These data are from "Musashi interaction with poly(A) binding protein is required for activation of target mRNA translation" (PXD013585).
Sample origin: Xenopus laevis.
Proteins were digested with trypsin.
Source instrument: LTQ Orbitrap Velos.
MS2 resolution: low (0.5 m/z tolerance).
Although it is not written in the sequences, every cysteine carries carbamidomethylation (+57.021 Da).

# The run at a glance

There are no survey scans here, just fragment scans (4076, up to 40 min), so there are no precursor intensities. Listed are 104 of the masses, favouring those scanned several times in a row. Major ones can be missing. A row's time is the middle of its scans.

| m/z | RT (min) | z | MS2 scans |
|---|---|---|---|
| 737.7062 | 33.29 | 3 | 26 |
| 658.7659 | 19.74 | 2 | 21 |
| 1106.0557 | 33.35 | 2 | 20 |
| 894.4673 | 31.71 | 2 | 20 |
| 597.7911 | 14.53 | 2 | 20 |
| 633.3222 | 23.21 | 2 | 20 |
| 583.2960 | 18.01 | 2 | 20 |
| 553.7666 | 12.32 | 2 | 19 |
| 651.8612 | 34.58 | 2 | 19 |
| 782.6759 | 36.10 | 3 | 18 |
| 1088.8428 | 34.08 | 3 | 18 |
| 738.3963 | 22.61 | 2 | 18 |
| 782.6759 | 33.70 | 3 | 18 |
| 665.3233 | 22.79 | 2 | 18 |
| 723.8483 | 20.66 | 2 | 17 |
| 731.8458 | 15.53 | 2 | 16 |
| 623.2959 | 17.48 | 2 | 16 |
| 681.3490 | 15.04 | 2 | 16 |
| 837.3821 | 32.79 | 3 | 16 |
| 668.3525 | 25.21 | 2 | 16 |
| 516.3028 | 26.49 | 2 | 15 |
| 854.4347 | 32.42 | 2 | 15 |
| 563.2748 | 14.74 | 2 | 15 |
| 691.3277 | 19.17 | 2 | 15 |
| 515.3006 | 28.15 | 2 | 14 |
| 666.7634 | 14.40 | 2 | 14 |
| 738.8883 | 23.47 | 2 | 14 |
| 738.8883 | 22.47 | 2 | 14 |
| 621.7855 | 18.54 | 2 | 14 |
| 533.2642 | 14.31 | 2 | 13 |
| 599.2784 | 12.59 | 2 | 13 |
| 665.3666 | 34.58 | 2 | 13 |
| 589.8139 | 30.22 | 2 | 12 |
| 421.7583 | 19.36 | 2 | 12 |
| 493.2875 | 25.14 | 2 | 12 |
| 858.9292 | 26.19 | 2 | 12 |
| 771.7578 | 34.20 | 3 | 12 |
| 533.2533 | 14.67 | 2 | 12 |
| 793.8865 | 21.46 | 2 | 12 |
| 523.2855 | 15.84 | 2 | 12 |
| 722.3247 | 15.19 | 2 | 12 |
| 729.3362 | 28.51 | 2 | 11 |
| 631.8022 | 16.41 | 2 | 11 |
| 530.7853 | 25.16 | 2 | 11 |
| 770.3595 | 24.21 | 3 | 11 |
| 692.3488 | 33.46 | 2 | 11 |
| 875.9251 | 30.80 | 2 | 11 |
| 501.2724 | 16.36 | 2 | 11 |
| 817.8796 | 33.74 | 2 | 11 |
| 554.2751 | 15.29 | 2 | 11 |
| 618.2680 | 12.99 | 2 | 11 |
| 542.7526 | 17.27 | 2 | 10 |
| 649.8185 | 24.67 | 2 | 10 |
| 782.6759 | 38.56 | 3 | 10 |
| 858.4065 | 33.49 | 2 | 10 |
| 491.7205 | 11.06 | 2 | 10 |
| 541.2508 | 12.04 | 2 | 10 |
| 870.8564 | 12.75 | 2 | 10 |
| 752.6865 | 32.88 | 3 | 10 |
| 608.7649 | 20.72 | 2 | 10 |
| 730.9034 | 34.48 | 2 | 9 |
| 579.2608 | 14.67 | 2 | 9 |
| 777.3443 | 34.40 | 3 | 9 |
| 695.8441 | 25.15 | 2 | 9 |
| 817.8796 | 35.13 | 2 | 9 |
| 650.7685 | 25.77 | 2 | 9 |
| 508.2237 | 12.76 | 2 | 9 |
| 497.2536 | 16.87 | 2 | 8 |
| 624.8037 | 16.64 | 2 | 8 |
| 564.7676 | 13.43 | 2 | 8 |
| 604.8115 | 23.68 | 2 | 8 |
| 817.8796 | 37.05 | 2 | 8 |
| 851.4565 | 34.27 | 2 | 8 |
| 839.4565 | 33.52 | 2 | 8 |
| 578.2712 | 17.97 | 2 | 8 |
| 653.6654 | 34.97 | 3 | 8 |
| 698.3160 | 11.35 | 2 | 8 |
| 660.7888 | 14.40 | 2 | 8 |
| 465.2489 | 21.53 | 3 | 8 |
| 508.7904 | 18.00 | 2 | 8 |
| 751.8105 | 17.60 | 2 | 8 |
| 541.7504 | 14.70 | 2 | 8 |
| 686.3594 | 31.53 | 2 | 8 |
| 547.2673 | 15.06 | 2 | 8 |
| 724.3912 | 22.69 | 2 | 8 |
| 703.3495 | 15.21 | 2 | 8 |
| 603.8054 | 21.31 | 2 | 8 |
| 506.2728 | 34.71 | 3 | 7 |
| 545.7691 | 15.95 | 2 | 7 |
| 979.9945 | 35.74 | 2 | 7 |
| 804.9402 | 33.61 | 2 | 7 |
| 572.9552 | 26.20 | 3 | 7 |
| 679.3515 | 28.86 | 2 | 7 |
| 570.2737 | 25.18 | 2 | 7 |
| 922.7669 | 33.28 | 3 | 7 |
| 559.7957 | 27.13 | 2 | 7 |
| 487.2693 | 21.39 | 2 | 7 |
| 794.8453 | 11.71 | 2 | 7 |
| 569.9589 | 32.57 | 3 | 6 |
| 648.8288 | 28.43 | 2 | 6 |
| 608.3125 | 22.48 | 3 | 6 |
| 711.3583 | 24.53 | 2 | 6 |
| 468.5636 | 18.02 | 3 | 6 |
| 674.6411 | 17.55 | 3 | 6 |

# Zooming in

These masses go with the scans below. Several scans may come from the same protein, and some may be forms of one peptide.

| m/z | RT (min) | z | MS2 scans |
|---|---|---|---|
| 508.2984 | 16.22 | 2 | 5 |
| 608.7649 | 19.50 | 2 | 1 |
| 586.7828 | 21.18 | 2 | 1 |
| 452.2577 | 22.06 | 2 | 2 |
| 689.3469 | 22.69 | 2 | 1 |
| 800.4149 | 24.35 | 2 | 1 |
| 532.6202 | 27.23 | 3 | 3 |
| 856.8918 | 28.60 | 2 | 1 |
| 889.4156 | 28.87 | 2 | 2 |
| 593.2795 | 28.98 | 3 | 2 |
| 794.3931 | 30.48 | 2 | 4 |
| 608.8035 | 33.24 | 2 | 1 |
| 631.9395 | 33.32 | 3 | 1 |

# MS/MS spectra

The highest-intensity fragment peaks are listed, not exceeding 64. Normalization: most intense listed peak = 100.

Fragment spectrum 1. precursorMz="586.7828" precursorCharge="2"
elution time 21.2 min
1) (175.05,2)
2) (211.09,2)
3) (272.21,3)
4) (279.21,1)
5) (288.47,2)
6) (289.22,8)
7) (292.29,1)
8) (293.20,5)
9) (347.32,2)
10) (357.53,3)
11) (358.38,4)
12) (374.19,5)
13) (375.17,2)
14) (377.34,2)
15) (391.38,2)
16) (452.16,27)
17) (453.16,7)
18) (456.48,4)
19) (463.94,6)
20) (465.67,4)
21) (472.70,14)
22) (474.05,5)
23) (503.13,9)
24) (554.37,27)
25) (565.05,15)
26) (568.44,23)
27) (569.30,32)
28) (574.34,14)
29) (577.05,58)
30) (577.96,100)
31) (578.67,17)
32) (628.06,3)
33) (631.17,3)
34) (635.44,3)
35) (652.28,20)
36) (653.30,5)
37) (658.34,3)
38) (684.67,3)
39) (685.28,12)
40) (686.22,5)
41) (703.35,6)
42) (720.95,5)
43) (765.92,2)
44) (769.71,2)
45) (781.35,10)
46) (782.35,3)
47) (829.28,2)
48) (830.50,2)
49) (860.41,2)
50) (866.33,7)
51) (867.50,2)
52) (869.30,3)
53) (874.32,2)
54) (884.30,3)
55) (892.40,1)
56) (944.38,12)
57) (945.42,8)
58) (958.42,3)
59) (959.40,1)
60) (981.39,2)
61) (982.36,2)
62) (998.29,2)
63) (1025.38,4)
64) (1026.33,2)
Sequence: EVYESLYNR (high, 99%)
From: Autophagy-related protein 2 homolog A (atg2a.L, A0A1L8GJJ2)
What each peak is:
  577.96 p-H2O 2+
  452.16 y(3)
  652.28 y(5)
  578.67 p-NH3 2+
  565.05 y(4)
  472.70 y(7) 2+
  944.38 y(7)
  781.35 y(6)
  503.13 b(4)-H2O
  945.42 y(7) 13C
  289.22 y(2)
  453.16 y(3) 13C
  866.33 b(7)-H2O
  703.35 b(6)-H2O
  653.30 y(5) 13C
  374.19 b(3)-H2O
  1025.38 y(8)-H2O
  884.30 b(7)
  782.35 y(6) 13C
  867.50 b(7)-H2O 13C
  981.39 b(8)-NH3
  175.05 y(1)
  1026.33 y(8)-H2O 13C
  375.17 b(3)-H2O 13C
  211.09 b(2)-H2O

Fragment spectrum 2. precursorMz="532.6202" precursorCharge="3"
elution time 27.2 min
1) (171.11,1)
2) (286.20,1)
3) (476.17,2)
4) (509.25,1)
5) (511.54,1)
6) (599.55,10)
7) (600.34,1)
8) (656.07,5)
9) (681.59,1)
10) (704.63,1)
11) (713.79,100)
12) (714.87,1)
Sequence: AVDLPHM(ox)DIEALKK (low, 60%); another sequence or form (low, 40%)
From: Large ribosomal subunit protein uL1 (rpl10a, Q7ZYS8), if the peptide is right
What each peak is:
  713.79 y(12) 2+
  599.55 y(10) 2+
  656.07 y(11) 2+
  476.17 y(12) 3+
  171.11 b(2)

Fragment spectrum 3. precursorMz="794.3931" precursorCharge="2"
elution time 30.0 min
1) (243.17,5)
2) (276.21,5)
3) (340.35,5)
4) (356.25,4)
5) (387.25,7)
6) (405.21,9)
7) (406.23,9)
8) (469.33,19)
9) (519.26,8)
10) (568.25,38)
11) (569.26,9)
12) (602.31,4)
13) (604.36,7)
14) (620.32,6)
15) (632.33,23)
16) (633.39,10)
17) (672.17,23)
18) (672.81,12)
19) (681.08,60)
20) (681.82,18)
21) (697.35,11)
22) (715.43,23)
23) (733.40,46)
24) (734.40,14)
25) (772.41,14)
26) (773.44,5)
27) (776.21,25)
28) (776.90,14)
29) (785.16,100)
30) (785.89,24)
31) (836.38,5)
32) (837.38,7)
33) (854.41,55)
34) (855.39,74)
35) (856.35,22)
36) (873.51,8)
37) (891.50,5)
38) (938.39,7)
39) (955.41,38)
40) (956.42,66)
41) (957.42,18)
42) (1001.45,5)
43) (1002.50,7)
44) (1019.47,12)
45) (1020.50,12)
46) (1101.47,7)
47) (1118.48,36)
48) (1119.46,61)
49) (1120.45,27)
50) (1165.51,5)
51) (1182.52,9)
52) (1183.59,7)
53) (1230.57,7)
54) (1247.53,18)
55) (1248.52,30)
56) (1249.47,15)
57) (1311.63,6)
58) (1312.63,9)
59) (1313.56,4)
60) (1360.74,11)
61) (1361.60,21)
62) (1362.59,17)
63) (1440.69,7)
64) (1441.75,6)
Sequence: LLLEYTGTQ(deam)YEEK (fairly high, 95%)
From: Glutathione S-transferase (gstm1.S, Q7SZ23)
What each peak is:
  785.16 p-H2O 2+
  855.39 y(7)
  956.42 y(8)
  1119.46 y(9)
  681.08 y(11) 2+
  733.40 b(6)
  568.25 y(4)
  1248.52 y(10)
  1120.45 y(9) 13C
  632.33 b(5)
  715.43 b(6)-H2O
  856.35 y(7) 13C
  1361.60 y(11)
  469.33 b(4)
  957.42 y(8) 13C
  1362.59 y(11) 13C
  1249.47 y(10) 13C
  734.40 b(6) 13C
  772.41 b(7)-H2O
  697.35 y(5)
  633.39 b(5) 13C
  405.21 y(3)
  569.26 y(4) 13C
  1312.63 b(11)
  873.51 b(8)-H2O
  1183.59 b(10)
  387.25 y(3)-H2O
  1002.50 b(9)-H2O
  1230.57 y(10)-H2O
  604.36 a(5)
  938.39 y(8)-H2O
  1101.47 y(9)-H2O
  837.38 y(7)-H2O
  1165.51 b(10)-H2O
  340.35 b(3)
  891.50 b(8)
  276.21 y(2)
  1313.56 b(11) 13C

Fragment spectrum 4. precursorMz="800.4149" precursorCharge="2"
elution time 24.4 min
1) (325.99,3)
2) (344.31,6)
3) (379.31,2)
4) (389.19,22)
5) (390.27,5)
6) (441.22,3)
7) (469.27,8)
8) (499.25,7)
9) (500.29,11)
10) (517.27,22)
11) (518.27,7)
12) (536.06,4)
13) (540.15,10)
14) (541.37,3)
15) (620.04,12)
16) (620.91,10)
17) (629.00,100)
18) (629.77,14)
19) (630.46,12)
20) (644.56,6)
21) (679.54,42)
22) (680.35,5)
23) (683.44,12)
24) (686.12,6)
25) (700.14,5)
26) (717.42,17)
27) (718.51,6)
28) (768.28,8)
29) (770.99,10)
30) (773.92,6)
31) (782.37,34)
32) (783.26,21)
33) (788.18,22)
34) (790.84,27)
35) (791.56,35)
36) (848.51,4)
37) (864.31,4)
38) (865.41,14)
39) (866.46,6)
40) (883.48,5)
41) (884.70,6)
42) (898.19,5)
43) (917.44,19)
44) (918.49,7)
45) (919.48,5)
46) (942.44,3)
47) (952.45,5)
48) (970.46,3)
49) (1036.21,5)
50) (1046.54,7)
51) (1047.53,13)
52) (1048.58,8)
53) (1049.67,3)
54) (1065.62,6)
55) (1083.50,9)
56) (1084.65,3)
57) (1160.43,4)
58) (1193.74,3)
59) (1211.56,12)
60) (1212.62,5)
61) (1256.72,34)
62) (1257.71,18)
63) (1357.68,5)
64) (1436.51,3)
Sequence: ELTPLEEASIQNQK (high, 99%)
From: VPS9 domain-containing protein 1 (vps9d1.L, A0A8J0U641)
What each peak is:
  629.00 y(11) 2+
  679.54 y(12) 2+
  791.56 p-H2O 2+
  1256.72 y(11)
  517.27 y(4)
  389.19 y(3)
  917.44 y(8)
  1257.71 y(11) 13C
  717.42 y(6)
  865.41 b(8)-H2O
  620.04 y(11)-H2O 2+
  683.44 b(6)
  1211.56 b(11)
  630.46 y(5)
  500.29 y(4)-NH3
  1083.50 b(10)
  1046.54 y(9)
  918.49 y(8) 13C
  499.25 y(4)-H2O
  518.27 y(4) 13C
  1065.62 b(10)-H2O
  344.31 b(3)
  718.51 y(6) 13C
  866.46 b(8)-H2O 13C
  883.48 b(8)
  390.27 y(3) 13C
  952.45 b(9)-H2O
  1357.68 y(12)
  1212.62 b(11) 13C
  441.22 b(4)
  1084.65 b(10) 13C
  970.46 b(9)
  942.44 a(9)

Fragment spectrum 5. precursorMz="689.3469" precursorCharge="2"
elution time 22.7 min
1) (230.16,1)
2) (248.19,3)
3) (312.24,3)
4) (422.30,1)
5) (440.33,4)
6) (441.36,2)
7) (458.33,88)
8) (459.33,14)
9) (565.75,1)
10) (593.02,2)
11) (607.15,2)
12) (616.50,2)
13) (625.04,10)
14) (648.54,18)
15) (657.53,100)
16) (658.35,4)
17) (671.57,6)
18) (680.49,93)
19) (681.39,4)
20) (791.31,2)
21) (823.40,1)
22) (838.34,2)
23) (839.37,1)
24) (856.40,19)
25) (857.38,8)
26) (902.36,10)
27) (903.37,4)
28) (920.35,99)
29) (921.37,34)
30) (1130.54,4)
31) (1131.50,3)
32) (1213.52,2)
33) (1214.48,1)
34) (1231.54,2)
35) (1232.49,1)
Sequence: ECLVM(ox)RDPLTK (fairly high, 85%); another sequence or form (very low, 15%)
From: RNA-binding protein Musashi homolog 1 (XELAEV_18007554mg, A0A974I5H7)
What each peak is:
  920.35 b(7)
  680.49 p-H2O 2+
  458.33 y(4)
  921.37 b(7) 13C
  459.33 y(4) 13C
  625.04 y(10) 2+
  902.36 b(7)-H2O
  440.33 y(4)-H2O
  1130.54 b(9)
  248.19 y(2)
  1131.50 b(9) 13C
  1231.54 b(10)
  1213.52 b(10)-H2O
  230.16 y(2)-H2O
  1232.49 b(10) 13C

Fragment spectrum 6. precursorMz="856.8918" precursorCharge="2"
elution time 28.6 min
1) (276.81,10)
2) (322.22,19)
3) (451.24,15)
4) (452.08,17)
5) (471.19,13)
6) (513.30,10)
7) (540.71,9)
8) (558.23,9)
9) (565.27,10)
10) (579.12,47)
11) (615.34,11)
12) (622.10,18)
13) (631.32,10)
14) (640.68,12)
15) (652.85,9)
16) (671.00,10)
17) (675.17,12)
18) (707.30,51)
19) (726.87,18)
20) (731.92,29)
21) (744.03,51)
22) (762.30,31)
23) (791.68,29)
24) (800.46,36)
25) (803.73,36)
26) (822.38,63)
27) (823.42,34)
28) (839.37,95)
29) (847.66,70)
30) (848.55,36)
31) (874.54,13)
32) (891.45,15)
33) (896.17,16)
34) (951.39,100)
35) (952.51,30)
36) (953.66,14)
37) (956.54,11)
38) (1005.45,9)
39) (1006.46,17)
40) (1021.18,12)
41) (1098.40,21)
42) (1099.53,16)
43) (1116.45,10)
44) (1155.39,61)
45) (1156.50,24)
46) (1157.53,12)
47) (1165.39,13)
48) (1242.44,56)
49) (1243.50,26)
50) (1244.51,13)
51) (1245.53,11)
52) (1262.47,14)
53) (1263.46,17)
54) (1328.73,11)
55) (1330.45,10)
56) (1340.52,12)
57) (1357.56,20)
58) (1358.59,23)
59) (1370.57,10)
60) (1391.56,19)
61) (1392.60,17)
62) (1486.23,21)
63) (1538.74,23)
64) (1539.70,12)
Sequence: ILEDSGFEDQQEFR (high, 99%)
From: TBC1 domain family member 4 (tbc1d4.L, A0A8J1M7A9)
What each peak is:
  951.39 y(7)
  847.66 p-H2O 2+
  822.38 y(6)
  1155.39 y(9)
  1242.44 y(10)
  744.03 y(12) 2+
  707.30 y(5)
  579.12 y(4)
  800.46 y(13) 2+
  823.42 y(6) 13C
  762.30 b(7)
  952.51 y(7) 13C
  1243.50 y(10) 13C
  1156.50 y(9) 13C
  1538.74 b(13)
  1098.40 y(8)
  1357.56 y(11)
  1391.56 b(12)
  322.22 y(2)
  1392.60 b(12) 13C
  1006.46 b(9)
  1099.53 y(8) 13C
  891.45 b(8)
  451.24 y(3)
  1262.47 b(11)
  471.19 b(4)
  1340.52 y(11)-NH3
  1539.70 b(13) 13C
  615.34 b(6)
  1116.45 b(10)-H2O
  558.23 b(5)

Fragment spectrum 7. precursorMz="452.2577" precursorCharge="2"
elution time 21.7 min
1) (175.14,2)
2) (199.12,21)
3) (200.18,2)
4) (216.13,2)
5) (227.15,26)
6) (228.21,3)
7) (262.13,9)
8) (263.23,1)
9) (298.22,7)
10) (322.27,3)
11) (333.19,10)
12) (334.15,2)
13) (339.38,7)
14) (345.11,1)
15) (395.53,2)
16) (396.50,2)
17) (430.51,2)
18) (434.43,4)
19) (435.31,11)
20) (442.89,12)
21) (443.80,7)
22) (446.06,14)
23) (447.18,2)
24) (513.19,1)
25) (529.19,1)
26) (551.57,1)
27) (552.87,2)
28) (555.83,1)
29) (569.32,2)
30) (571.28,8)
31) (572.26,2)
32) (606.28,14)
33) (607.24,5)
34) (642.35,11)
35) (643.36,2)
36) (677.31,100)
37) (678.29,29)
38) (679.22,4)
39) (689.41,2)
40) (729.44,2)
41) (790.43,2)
Sequence: LLACIASR (fairly high, 90%)
What each peak is:
  677.31 y(6)
  678.29 y(6) 13C
  227.15 b(2)
  199.12 a(2)
  446.06 y(4)
  606.28 y(5)
  642.35 b(6)
  333.19 y(3)
  262.13 y(2)
  571.28 b(5)
  339.38 y(6) 2+
  298.22 b(3)
  607.24 y(5) 13C
  729.44 b(7)
  447.18 y(4) 13C
  175.14 y(1)
  790.43 y(7)
  643.36 b(6) 13C
  572.26 b(5) 13C

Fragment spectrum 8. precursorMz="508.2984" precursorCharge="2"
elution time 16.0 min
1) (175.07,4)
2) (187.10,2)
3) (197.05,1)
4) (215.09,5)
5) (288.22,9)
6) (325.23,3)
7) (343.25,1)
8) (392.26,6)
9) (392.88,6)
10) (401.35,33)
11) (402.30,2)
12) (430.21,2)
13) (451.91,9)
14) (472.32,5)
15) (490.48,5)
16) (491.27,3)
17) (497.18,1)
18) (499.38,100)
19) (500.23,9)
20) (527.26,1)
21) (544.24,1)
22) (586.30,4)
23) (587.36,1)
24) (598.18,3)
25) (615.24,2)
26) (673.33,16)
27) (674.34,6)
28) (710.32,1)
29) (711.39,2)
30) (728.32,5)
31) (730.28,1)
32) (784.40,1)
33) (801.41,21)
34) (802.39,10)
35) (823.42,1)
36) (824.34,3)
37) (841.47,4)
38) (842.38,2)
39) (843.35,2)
Sequence: LTQSNAILR (high, 99%)
From: Glutathione S-transferase (gstm1.S, Q7SZ23)
What each peak is:
  499.38 p-H2O 2+
  401.35 y(3) or y(7) 2+
  801.41 y(7)
  673.33 y(6)
  802.39 y(7) 13C
  288.22 y(2)
  451.91 y(8) 2+
  392.26 y(7)-H2O 2+
  674.34 y(6) 13C
  728.32 b(7)
  472.32 y(4)
  215.09 b(2)
  175.07 y(1)
  586.30 y(5)
  841.47 b(8)
  325.23 b(3)-H2O
  598.18 b(6)-NH3
  824.34 b(8)-NH3
  711.39 b(7)-NH3
  430.21 b(4)
  615.24 b(6)
  187.10 a(2)
  842.38 b(8) 13C
  823.42 b(8)-H2O
  544.24 b(5)
  587.36 y(5) 13C
  197.05 b(2)-H2O
  710.32 b(7)-H2O

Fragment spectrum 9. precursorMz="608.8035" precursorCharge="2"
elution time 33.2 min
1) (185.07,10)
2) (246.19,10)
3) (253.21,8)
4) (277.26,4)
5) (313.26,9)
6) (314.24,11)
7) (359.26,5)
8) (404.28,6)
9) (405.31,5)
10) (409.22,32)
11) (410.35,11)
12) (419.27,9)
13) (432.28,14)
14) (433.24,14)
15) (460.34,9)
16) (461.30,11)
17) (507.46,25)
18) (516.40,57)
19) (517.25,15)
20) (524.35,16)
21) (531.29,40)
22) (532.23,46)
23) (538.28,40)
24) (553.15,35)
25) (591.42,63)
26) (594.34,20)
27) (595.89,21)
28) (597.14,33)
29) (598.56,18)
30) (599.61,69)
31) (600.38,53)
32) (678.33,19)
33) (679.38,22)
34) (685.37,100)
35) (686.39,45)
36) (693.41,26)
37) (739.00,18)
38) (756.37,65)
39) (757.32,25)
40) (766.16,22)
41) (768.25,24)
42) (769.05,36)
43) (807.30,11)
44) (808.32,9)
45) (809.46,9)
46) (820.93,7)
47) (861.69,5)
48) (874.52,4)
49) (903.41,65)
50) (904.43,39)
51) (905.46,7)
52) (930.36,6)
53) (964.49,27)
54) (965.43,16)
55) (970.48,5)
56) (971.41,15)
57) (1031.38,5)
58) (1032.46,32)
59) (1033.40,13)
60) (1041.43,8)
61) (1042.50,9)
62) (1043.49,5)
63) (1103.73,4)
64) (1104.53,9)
Sequence: IAQ(deam)FAFEYAR (fairly high, 95%)
From: Isocitrate dehydrogenase [NAD] subunit, mitochondrial (idh3a.L, A0A8J0URS2)
What each peak is:
  685.37 y(5)
  599.61 p-H2O 2+
  756.37 y(6)
  903.41 y(7)
  532.23 b(5)
  686.39 y(5) 13C
  538.28 y(4)
  904.43 y(7) 13C
  409.22 y(3)
  1032.46 y(8)
  757.32 y(6) 13C
  679.38 b(6)
  971.41 b(8)
  1033.40 y(8) 13C
  461.30 b(4)
  410.35 y(3) 13C
  314.24 b(3)
  246.19 y(2)
  185.07 b(2)
  1042.50 b(9)
  1043.49 b(9) 13C

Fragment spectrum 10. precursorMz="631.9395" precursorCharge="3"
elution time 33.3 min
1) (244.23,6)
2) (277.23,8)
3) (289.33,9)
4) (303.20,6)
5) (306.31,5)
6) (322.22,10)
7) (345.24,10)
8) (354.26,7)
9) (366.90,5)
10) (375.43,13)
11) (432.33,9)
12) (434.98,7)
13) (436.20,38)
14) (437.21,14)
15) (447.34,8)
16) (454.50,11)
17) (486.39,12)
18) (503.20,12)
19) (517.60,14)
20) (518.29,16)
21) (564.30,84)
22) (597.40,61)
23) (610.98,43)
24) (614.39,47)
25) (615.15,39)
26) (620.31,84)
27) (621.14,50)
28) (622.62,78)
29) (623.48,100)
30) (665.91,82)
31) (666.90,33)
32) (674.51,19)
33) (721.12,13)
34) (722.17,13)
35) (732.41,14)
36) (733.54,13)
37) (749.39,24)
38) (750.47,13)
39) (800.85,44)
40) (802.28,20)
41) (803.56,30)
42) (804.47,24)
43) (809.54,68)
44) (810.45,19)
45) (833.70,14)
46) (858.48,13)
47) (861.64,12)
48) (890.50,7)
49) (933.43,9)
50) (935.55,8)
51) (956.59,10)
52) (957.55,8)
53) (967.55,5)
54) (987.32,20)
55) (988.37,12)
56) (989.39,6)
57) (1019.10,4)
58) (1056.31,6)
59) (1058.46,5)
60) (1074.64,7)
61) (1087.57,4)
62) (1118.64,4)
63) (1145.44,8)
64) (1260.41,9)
Sequence: FEGDFDFESANAQFNR (high, 99%)
From: Protein LSM14 homolog B-B (lsm14b-b, Q498K9)
What each peak is:
  564.30 y(4)
  665.91 b(12) 2+
  809.54 y(14) 2+
  436.20 y(3)
  803.56 b(14) 2+
  749.39 y(6)
  987.32 b(8)
  437.21 y(3) 13C
  732.41 y(6)-NH3
  858.48 b(7)
  750.47 y(6) 13C
  375.43 y(6) 2+
  988.37 b(8) 13C
  454.50 y(8) 2+
  289.33 y(2)
  277.23 b(2)
  1145.44 b(10)
  890.50 y(8)-NH3
  1074.64 b(9)
  1056.31 b(9)-H2O
  306.31 a(3)

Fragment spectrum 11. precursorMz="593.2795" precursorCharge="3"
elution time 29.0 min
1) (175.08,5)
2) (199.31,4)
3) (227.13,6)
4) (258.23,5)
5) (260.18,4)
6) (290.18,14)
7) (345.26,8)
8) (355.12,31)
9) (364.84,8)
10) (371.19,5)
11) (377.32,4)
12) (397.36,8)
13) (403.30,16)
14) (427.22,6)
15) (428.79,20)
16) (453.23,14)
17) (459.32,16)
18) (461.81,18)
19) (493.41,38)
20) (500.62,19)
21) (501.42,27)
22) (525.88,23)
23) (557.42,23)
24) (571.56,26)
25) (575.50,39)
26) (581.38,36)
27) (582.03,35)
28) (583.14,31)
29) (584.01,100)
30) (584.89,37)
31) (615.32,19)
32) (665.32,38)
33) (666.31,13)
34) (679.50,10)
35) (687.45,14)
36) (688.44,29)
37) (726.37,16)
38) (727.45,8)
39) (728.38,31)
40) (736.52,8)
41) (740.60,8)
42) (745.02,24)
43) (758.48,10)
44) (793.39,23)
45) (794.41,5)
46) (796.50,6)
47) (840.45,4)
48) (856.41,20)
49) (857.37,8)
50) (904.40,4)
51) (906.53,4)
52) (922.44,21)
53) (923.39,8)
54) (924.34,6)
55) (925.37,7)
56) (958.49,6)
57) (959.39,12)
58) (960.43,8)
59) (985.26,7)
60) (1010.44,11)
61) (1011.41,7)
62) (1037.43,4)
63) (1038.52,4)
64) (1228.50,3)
Sequence: QVEEELQEQDFLDR (high, 99%)
From: Paip2-prov protein (paip2b.L, Q8AVT3)
What each peak is:
  665.32 y(5)
  493.41 b(8) 2+
  582.03 y(9) 2+
  728.38 b(6)
  688.44 b(11) 2+
  745.02 b(12) 2+
  557.42 b(9) 2+
  525.88 y(8) 2+
  793.39 y(6)
  922.44 y(7)
  428.79 b(7) 2+
  856.41 b(7)
  615.32 b(5)
  461.81 y(7) 2+
  403.30 y(3)
  290.18 y(2)
  666.31 y(5) 13C
  679.50 b(11)-H2O 2+
  397.36 y(6) 2+
  857.37 b(7) 13C
  364.84 b(6) 2+
  923.39 y(7) 13C
  175.08 y(1)
  794.41 y(6) 13C
  904.40 y(7)-H2O
  1228.50 b(10)

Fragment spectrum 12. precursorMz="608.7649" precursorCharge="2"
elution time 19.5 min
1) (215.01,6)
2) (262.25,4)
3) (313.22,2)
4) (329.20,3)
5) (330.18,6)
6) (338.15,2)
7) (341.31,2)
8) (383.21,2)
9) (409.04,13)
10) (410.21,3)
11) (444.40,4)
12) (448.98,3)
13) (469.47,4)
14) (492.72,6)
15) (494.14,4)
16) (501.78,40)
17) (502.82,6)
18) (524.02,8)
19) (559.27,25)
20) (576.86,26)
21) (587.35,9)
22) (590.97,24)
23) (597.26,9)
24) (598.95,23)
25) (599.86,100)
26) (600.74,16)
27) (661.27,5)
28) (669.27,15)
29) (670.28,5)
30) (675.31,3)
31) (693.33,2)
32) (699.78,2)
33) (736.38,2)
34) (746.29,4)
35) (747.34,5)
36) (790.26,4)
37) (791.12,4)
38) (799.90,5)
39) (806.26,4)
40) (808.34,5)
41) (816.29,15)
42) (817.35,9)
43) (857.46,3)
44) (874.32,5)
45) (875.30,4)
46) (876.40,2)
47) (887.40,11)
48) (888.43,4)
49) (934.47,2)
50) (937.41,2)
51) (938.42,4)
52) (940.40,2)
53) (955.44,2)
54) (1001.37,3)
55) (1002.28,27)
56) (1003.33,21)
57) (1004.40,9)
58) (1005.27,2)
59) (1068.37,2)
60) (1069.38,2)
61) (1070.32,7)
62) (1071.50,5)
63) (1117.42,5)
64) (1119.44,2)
Sequence: VDDAM(ox)LM(ox)FDK (high, 99%)
From: RNA-binding protein Musashi homolog 1 (XELAEV_18007554mg, A0A974I5H7)
What each peak is:
  599.86 p-H2O 2+
  501.78 y(8) 2+
  1002.28 y(8)
  559.27 y(9) 2+
  1003.33 y(8) 13C
  669.27 y(5)
  816.29 y(6)
  409.04 y(3)
  887.40 y(7)
  817.35 y(6) 13C
  1070.32 b(9)
  215.01 b(2)
  330.18 b(3)
  1071.50 b(9) 13C
  661.27 b(6)
  1117.42 y(9)
  670.28 y(5) 13C
  808.34 b(7)
  888.43 y(7) 13C
  790.26 b(7)-H2O
  262.25 y(2)
  410.21 y(3) 13C
  955.44 b(8)
  937.41 b(8)-H2O

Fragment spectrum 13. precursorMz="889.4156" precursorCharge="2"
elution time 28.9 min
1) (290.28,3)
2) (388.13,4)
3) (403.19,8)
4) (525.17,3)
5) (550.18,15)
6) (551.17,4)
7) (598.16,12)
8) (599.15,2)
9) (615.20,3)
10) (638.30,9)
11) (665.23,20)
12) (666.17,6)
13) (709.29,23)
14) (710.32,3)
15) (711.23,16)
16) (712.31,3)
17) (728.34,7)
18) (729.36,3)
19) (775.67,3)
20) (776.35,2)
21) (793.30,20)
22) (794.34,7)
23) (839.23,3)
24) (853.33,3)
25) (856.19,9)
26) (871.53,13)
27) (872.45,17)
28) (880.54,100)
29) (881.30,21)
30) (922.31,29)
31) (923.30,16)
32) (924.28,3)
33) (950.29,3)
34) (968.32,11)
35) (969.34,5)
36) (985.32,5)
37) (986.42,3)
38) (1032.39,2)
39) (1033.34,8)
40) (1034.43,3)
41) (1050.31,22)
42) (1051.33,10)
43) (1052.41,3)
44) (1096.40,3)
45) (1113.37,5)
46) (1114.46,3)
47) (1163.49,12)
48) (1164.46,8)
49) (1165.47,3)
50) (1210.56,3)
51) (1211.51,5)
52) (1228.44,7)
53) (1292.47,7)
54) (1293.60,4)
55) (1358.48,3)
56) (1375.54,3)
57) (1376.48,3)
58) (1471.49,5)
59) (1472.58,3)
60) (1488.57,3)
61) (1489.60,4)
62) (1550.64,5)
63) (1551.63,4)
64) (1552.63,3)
Same neutral mass as scan 11, at another charge and at about the same time. Recurring here: that scan's b(5), b(6), b(7), b(10), y(3), y(5), y(6) and y(7).
Sequence: QVEEELQEQDFLDR (high, 99%)
From: Paip2-prov protein (paip2b.L, Q8AVT3)
What each peak is:
  880.54 p-H2O 2+
  922.31 y(7)
  1050.31 y(8)
  665.23 y(5)
  793.30 y(6)
  711.23 b(6)-NH3
  923.30 y(7) 13C
  550.18 y(4)
  598.16 b(5)-NH3
  1163.49 y(9)
  968.32 b(8)-NH3
  1051.33 y(8) 13C
  856.19 b(7)
  1033.34 y(8)-NH3
  1164.46 y(9) 13C
  403.19 y(3)
  728.34 b(6)
  1228.44 b(10)
  794.34 y(6) 13C
  1292.47 y(10)
  666.17 y(5) 13C
  985.32 b(8)
  1113.37 b(9)
  1211.51 b(10)-NH3
  1471.49 b(12)-NH3
  1550.64 y(12)
  969.34 b(8)-NH3 13C
  1551.63 y(12) 13C
  1293.60 y(10) 13C
  551.17 y(4) 13C
  1488.57 b(12)
  775.67 y(12) 2+
  1358.48 b(11)-NH3
  839.23 b(7)-NH3
  1472.58 b(12)-NH3 13C
  1114.46 b(9) 13C
  615.20 b(5)
  712.31 b(6)-NH3 13C
  1096.40 b(9)-NH3
  1375.54 b(11)
  986.42 b(8) 13C
  1210.56 b(10)-H2O
  1034.43 y(8)-NH3 13C
  729.36 b(6) 13C
  1032.39 y(8)-H2O
  599.15 b(5)-NH3 13C

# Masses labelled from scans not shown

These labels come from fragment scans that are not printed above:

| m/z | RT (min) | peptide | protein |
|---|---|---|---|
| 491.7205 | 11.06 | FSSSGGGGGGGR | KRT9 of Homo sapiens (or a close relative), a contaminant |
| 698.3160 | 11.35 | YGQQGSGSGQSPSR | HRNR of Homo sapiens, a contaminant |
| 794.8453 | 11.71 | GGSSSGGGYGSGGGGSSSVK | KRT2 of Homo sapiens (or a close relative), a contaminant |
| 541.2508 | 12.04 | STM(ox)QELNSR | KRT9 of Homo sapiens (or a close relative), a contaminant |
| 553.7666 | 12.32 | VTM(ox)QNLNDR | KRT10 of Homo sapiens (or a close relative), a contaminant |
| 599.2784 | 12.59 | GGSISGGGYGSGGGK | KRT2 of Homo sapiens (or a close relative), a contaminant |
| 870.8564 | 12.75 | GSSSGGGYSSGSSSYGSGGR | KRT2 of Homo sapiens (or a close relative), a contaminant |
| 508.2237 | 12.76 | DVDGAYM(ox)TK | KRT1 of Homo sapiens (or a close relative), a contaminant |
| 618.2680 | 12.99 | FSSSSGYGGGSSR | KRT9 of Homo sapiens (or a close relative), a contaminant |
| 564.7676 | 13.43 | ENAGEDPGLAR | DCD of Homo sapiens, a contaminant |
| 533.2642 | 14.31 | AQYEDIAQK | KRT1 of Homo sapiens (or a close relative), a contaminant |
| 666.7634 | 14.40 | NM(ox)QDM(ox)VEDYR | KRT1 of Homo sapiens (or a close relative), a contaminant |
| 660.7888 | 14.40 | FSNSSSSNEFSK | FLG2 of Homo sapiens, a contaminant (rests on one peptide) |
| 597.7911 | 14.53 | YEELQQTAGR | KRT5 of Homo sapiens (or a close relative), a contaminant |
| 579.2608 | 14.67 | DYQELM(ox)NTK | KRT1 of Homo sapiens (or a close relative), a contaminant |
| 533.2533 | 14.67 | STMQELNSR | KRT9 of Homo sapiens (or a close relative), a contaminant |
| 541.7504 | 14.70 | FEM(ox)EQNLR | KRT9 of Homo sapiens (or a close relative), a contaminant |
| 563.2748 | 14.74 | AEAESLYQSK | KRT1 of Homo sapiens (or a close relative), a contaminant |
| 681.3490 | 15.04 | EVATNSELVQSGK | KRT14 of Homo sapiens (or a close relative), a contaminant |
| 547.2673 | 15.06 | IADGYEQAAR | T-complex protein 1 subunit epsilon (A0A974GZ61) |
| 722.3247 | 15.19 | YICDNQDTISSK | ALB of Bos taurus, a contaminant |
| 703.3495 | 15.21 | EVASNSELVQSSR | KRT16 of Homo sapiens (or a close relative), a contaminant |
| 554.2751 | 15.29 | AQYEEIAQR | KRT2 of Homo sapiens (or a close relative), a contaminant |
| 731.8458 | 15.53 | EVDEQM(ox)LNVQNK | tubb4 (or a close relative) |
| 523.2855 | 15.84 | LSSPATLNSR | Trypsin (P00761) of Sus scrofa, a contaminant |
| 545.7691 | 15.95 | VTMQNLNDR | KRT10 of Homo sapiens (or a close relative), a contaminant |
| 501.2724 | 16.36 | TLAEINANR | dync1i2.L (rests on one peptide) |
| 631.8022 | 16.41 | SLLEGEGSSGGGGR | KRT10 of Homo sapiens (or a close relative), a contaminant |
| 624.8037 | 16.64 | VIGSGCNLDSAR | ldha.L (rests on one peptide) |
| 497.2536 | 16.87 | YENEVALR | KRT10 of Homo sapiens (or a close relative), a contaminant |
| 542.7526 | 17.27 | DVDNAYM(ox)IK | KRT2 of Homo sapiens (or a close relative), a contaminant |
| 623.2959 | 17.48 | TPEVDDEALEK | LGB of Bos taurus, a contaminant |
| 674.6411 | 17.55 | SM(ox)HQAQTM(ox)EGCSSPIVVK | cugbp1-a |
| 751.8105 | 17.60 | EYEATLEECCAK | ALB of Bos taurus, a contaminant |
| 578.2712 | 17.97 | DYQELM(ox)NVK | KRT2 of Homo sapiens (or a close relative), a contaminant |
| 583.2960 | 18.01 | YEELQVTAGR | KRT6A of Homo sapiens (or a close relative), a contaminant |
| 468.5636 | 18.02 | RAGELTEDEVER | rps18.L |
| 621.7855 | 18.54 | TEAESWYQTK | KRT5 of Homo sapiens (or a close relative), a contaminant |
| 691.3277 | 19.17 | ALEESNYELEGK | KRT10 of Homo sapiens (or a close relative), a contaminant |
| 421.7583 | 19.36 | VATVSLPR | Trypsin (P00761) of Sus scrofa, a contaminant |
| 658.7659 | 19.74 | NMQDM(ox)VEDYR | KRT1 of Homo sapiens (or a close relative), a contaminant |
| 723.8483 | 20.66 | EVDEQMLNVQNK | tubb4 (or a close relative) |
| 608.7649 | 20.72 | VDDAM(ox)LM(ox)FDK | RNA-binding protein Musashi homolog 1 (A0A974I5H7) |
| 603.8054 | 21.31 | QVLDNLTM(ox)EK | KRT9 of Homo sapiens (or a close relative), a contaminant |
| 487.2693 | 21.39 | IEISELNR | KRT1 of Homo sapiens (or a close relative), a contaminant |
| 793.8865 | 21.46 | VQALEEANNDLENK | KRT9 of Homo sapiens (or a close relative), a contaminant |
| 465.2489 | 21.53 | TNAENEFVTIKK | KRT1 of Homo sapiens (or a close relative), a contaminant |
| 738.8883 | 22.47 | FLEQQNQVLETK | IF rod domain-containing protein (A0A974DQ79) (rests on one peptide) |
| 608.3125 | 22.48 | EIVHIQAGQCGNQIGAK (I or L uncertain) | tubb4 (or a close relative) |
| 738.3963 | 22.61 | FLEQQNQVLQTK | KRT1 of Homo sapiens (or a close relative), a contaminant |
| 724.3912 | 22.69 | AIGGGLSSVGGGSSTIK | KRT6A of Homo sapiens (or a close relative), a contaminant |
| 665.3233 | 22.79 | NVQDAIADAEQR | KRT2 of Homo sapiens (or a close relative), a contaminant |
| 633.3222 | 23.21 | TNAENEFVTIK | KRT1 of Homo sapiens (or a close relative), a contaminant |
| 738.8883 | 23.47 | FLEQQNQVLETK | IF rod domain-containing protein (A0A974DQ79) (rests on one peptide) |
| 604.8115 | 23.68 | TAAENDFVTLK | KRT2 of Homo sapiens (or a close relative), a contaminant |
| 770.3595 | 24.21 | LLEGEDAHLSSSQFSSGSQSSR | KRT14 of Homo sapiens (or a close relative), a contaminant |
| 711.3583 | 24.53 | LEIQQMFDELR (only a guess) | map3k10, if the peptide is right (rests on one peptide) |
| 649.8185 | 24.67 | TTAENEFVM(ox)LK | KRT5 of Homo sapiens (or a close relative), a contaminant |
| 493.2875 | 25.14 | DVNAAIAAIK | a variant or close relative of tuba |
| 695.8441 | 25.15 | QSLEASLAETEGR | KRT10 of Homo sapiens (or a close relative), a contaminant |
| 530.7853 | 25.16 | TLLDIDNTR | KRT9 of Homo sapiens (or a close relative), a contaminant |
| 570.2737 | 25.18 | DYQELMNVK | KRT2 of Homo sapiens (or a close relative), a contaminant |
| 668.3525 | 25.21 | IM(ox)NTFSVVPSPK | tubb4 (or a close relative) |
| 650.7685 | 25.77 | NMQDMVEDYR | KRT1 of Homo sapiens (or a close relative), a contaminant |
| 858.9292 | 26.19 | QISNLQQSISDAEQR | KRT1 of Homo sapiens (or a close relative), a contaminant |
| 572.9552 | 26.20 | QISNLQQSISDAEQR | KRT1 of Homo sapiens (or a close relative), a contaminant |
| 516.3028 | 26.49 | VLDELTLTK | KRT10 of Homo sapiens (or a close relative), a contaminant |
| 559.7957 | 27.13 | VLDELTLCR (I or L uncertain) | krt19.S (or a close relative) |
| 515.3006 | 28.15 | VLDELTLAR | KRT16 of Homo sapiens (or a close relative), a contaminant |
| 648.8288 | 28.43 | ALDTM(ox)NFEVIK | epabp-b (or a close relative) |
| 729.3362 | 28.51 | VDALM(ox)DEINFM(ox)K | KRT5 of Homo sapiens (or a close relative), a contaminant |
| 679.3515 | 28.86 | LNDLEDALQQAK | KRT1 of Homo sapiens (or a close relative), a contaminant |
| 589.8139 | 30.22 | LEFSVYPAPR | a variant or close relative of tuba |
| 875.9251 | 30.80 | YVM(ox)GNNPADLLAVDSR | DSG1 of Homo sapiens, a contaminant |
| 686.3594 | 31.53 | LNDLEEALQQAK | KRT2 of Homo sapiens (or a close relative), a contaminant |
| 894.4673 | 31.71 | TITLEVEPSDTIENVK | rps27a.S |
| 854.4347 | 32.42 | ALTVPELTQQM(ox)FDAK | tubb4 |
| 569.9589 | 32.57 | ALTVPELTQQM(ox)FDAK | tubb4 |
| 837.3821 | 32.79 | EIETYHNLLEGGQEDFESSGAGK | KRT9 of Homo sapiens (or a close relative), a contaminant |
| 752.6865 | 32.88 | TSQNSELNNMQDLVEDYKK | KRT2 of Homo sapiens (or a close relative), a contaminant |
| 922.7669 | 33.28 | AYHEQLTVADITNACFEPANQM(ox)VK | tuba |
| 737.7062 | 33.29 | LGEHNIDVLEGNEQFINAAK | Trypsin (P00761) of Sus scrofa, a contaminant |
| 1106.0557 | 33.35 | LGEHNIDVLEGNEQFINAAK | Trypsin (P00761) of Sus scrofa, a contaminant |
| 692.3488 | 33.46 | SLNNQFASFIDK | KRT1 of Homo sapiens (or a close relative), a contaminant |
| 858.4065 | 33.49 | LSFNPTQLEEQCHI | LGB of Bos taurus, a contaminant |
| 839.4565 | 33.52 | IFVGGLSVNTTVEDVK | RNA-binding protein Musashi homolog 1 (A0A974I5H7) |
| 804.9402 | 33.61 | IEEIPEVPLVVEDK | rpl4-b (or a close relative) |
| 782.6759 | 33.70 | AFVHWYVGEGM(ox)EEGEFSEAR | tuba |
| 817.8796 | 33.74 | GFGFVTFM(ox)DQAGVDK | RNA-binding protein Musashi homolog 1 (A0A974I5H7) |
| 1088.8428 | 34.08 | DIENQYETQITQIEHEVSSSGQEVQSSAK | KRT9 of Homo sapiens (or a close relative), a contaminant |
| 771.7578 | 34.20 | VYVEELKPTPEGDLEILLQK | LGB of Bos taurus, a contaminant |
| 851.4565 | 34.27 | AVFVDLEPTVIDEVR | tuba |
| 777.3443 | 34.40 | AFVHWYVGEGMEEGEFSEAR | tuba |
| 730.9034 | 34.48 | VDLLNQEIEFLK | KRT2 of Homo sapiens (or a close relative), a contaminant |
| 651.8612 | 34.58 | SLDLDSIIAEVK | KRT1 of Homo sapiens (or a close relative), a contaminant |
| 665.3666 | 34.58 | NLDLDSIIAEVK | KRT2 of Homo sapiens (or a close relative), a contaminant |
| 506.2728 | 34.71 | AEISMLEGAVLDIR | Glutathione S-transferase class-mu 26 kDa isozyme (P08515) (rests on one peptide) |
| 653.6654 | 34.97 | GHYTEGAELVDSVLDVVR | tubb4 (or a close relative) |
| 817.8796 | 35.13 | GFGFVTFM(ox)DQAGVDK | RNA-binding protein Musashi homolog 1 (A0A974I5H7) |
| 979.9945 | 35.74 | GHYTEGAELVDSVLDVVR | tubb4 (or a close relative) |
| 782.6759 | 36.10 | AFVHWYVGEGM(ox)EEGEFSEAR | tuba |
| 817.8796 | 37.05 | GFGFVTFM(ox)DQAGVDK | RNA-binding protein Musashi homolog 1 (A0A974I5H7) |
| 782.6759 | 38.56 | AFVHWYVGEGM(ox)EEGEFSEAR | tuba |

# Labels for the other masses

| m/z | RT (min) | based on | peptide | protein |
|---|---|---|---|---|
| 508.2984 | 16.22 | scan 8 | LTQSNAILR | gstm1.S |
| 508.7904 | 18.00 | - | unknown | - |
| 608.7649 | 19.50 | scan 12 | VDDAM(ox)LM(ox)FDK | RNA-binding protein Musashi homolog 1 (A0A974I5H7) |
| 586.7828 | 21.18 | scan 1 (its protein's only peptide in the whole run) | EVYESLYNR | atg2a.L (rests on one peptide) |
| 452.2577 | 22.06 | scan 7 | LLACIASR | - |
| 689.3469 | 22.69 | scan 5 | ECLVM(ox)RDPLTK | RNA-binding protein Musashi homolog 1 (A0A974I5H7) |
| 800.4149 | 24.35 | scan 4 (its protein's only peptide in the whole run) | ELTPLEEASIQNQK | vps9d1.L (rests on one peptide) |
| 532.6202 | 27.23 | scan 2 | AVDLPHM(ox)DIEALKK (uncertain) | rpl10a, if the peptide is right |
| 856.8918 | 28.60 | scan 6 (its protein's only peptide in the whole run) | ILEDSGFEDQQEFR | tbc1d4.L (rests on one peptide) |
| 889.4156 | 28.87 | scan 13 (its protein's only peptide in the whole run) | QVEEELQEQDFLDR | paip2b.L (rests on one peptide) |
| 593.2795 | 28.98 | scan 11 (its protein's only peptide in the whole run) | QVEEELQEQDFLDR | paip2b.L (rests on one peptide) |
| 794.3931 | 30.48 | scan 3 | LLLEYTGTQ(deam)YEEK | gstm1.S |
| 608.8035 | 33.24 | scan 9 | IAQ(deam)FAFEYAR | idh3a.L |
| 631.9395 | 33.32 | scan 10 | FEGDFDFESANAQFNR | lsm14b-b |

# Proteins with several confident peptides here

- Scans 3 and 8: 2 peptides of Glutathione S-transferase (gstm1.S, Q7SZ23). These scans cover residues 19-31 and 70-78 of its 219 residues.
- Scans 5 and 12: 2 peptides of RNA-binding protein Musashi homolog 1 (XELAEV_18007554mg, A0A974I5H7). These scans cover residues 96-106 and 183-192 of its 388 residues.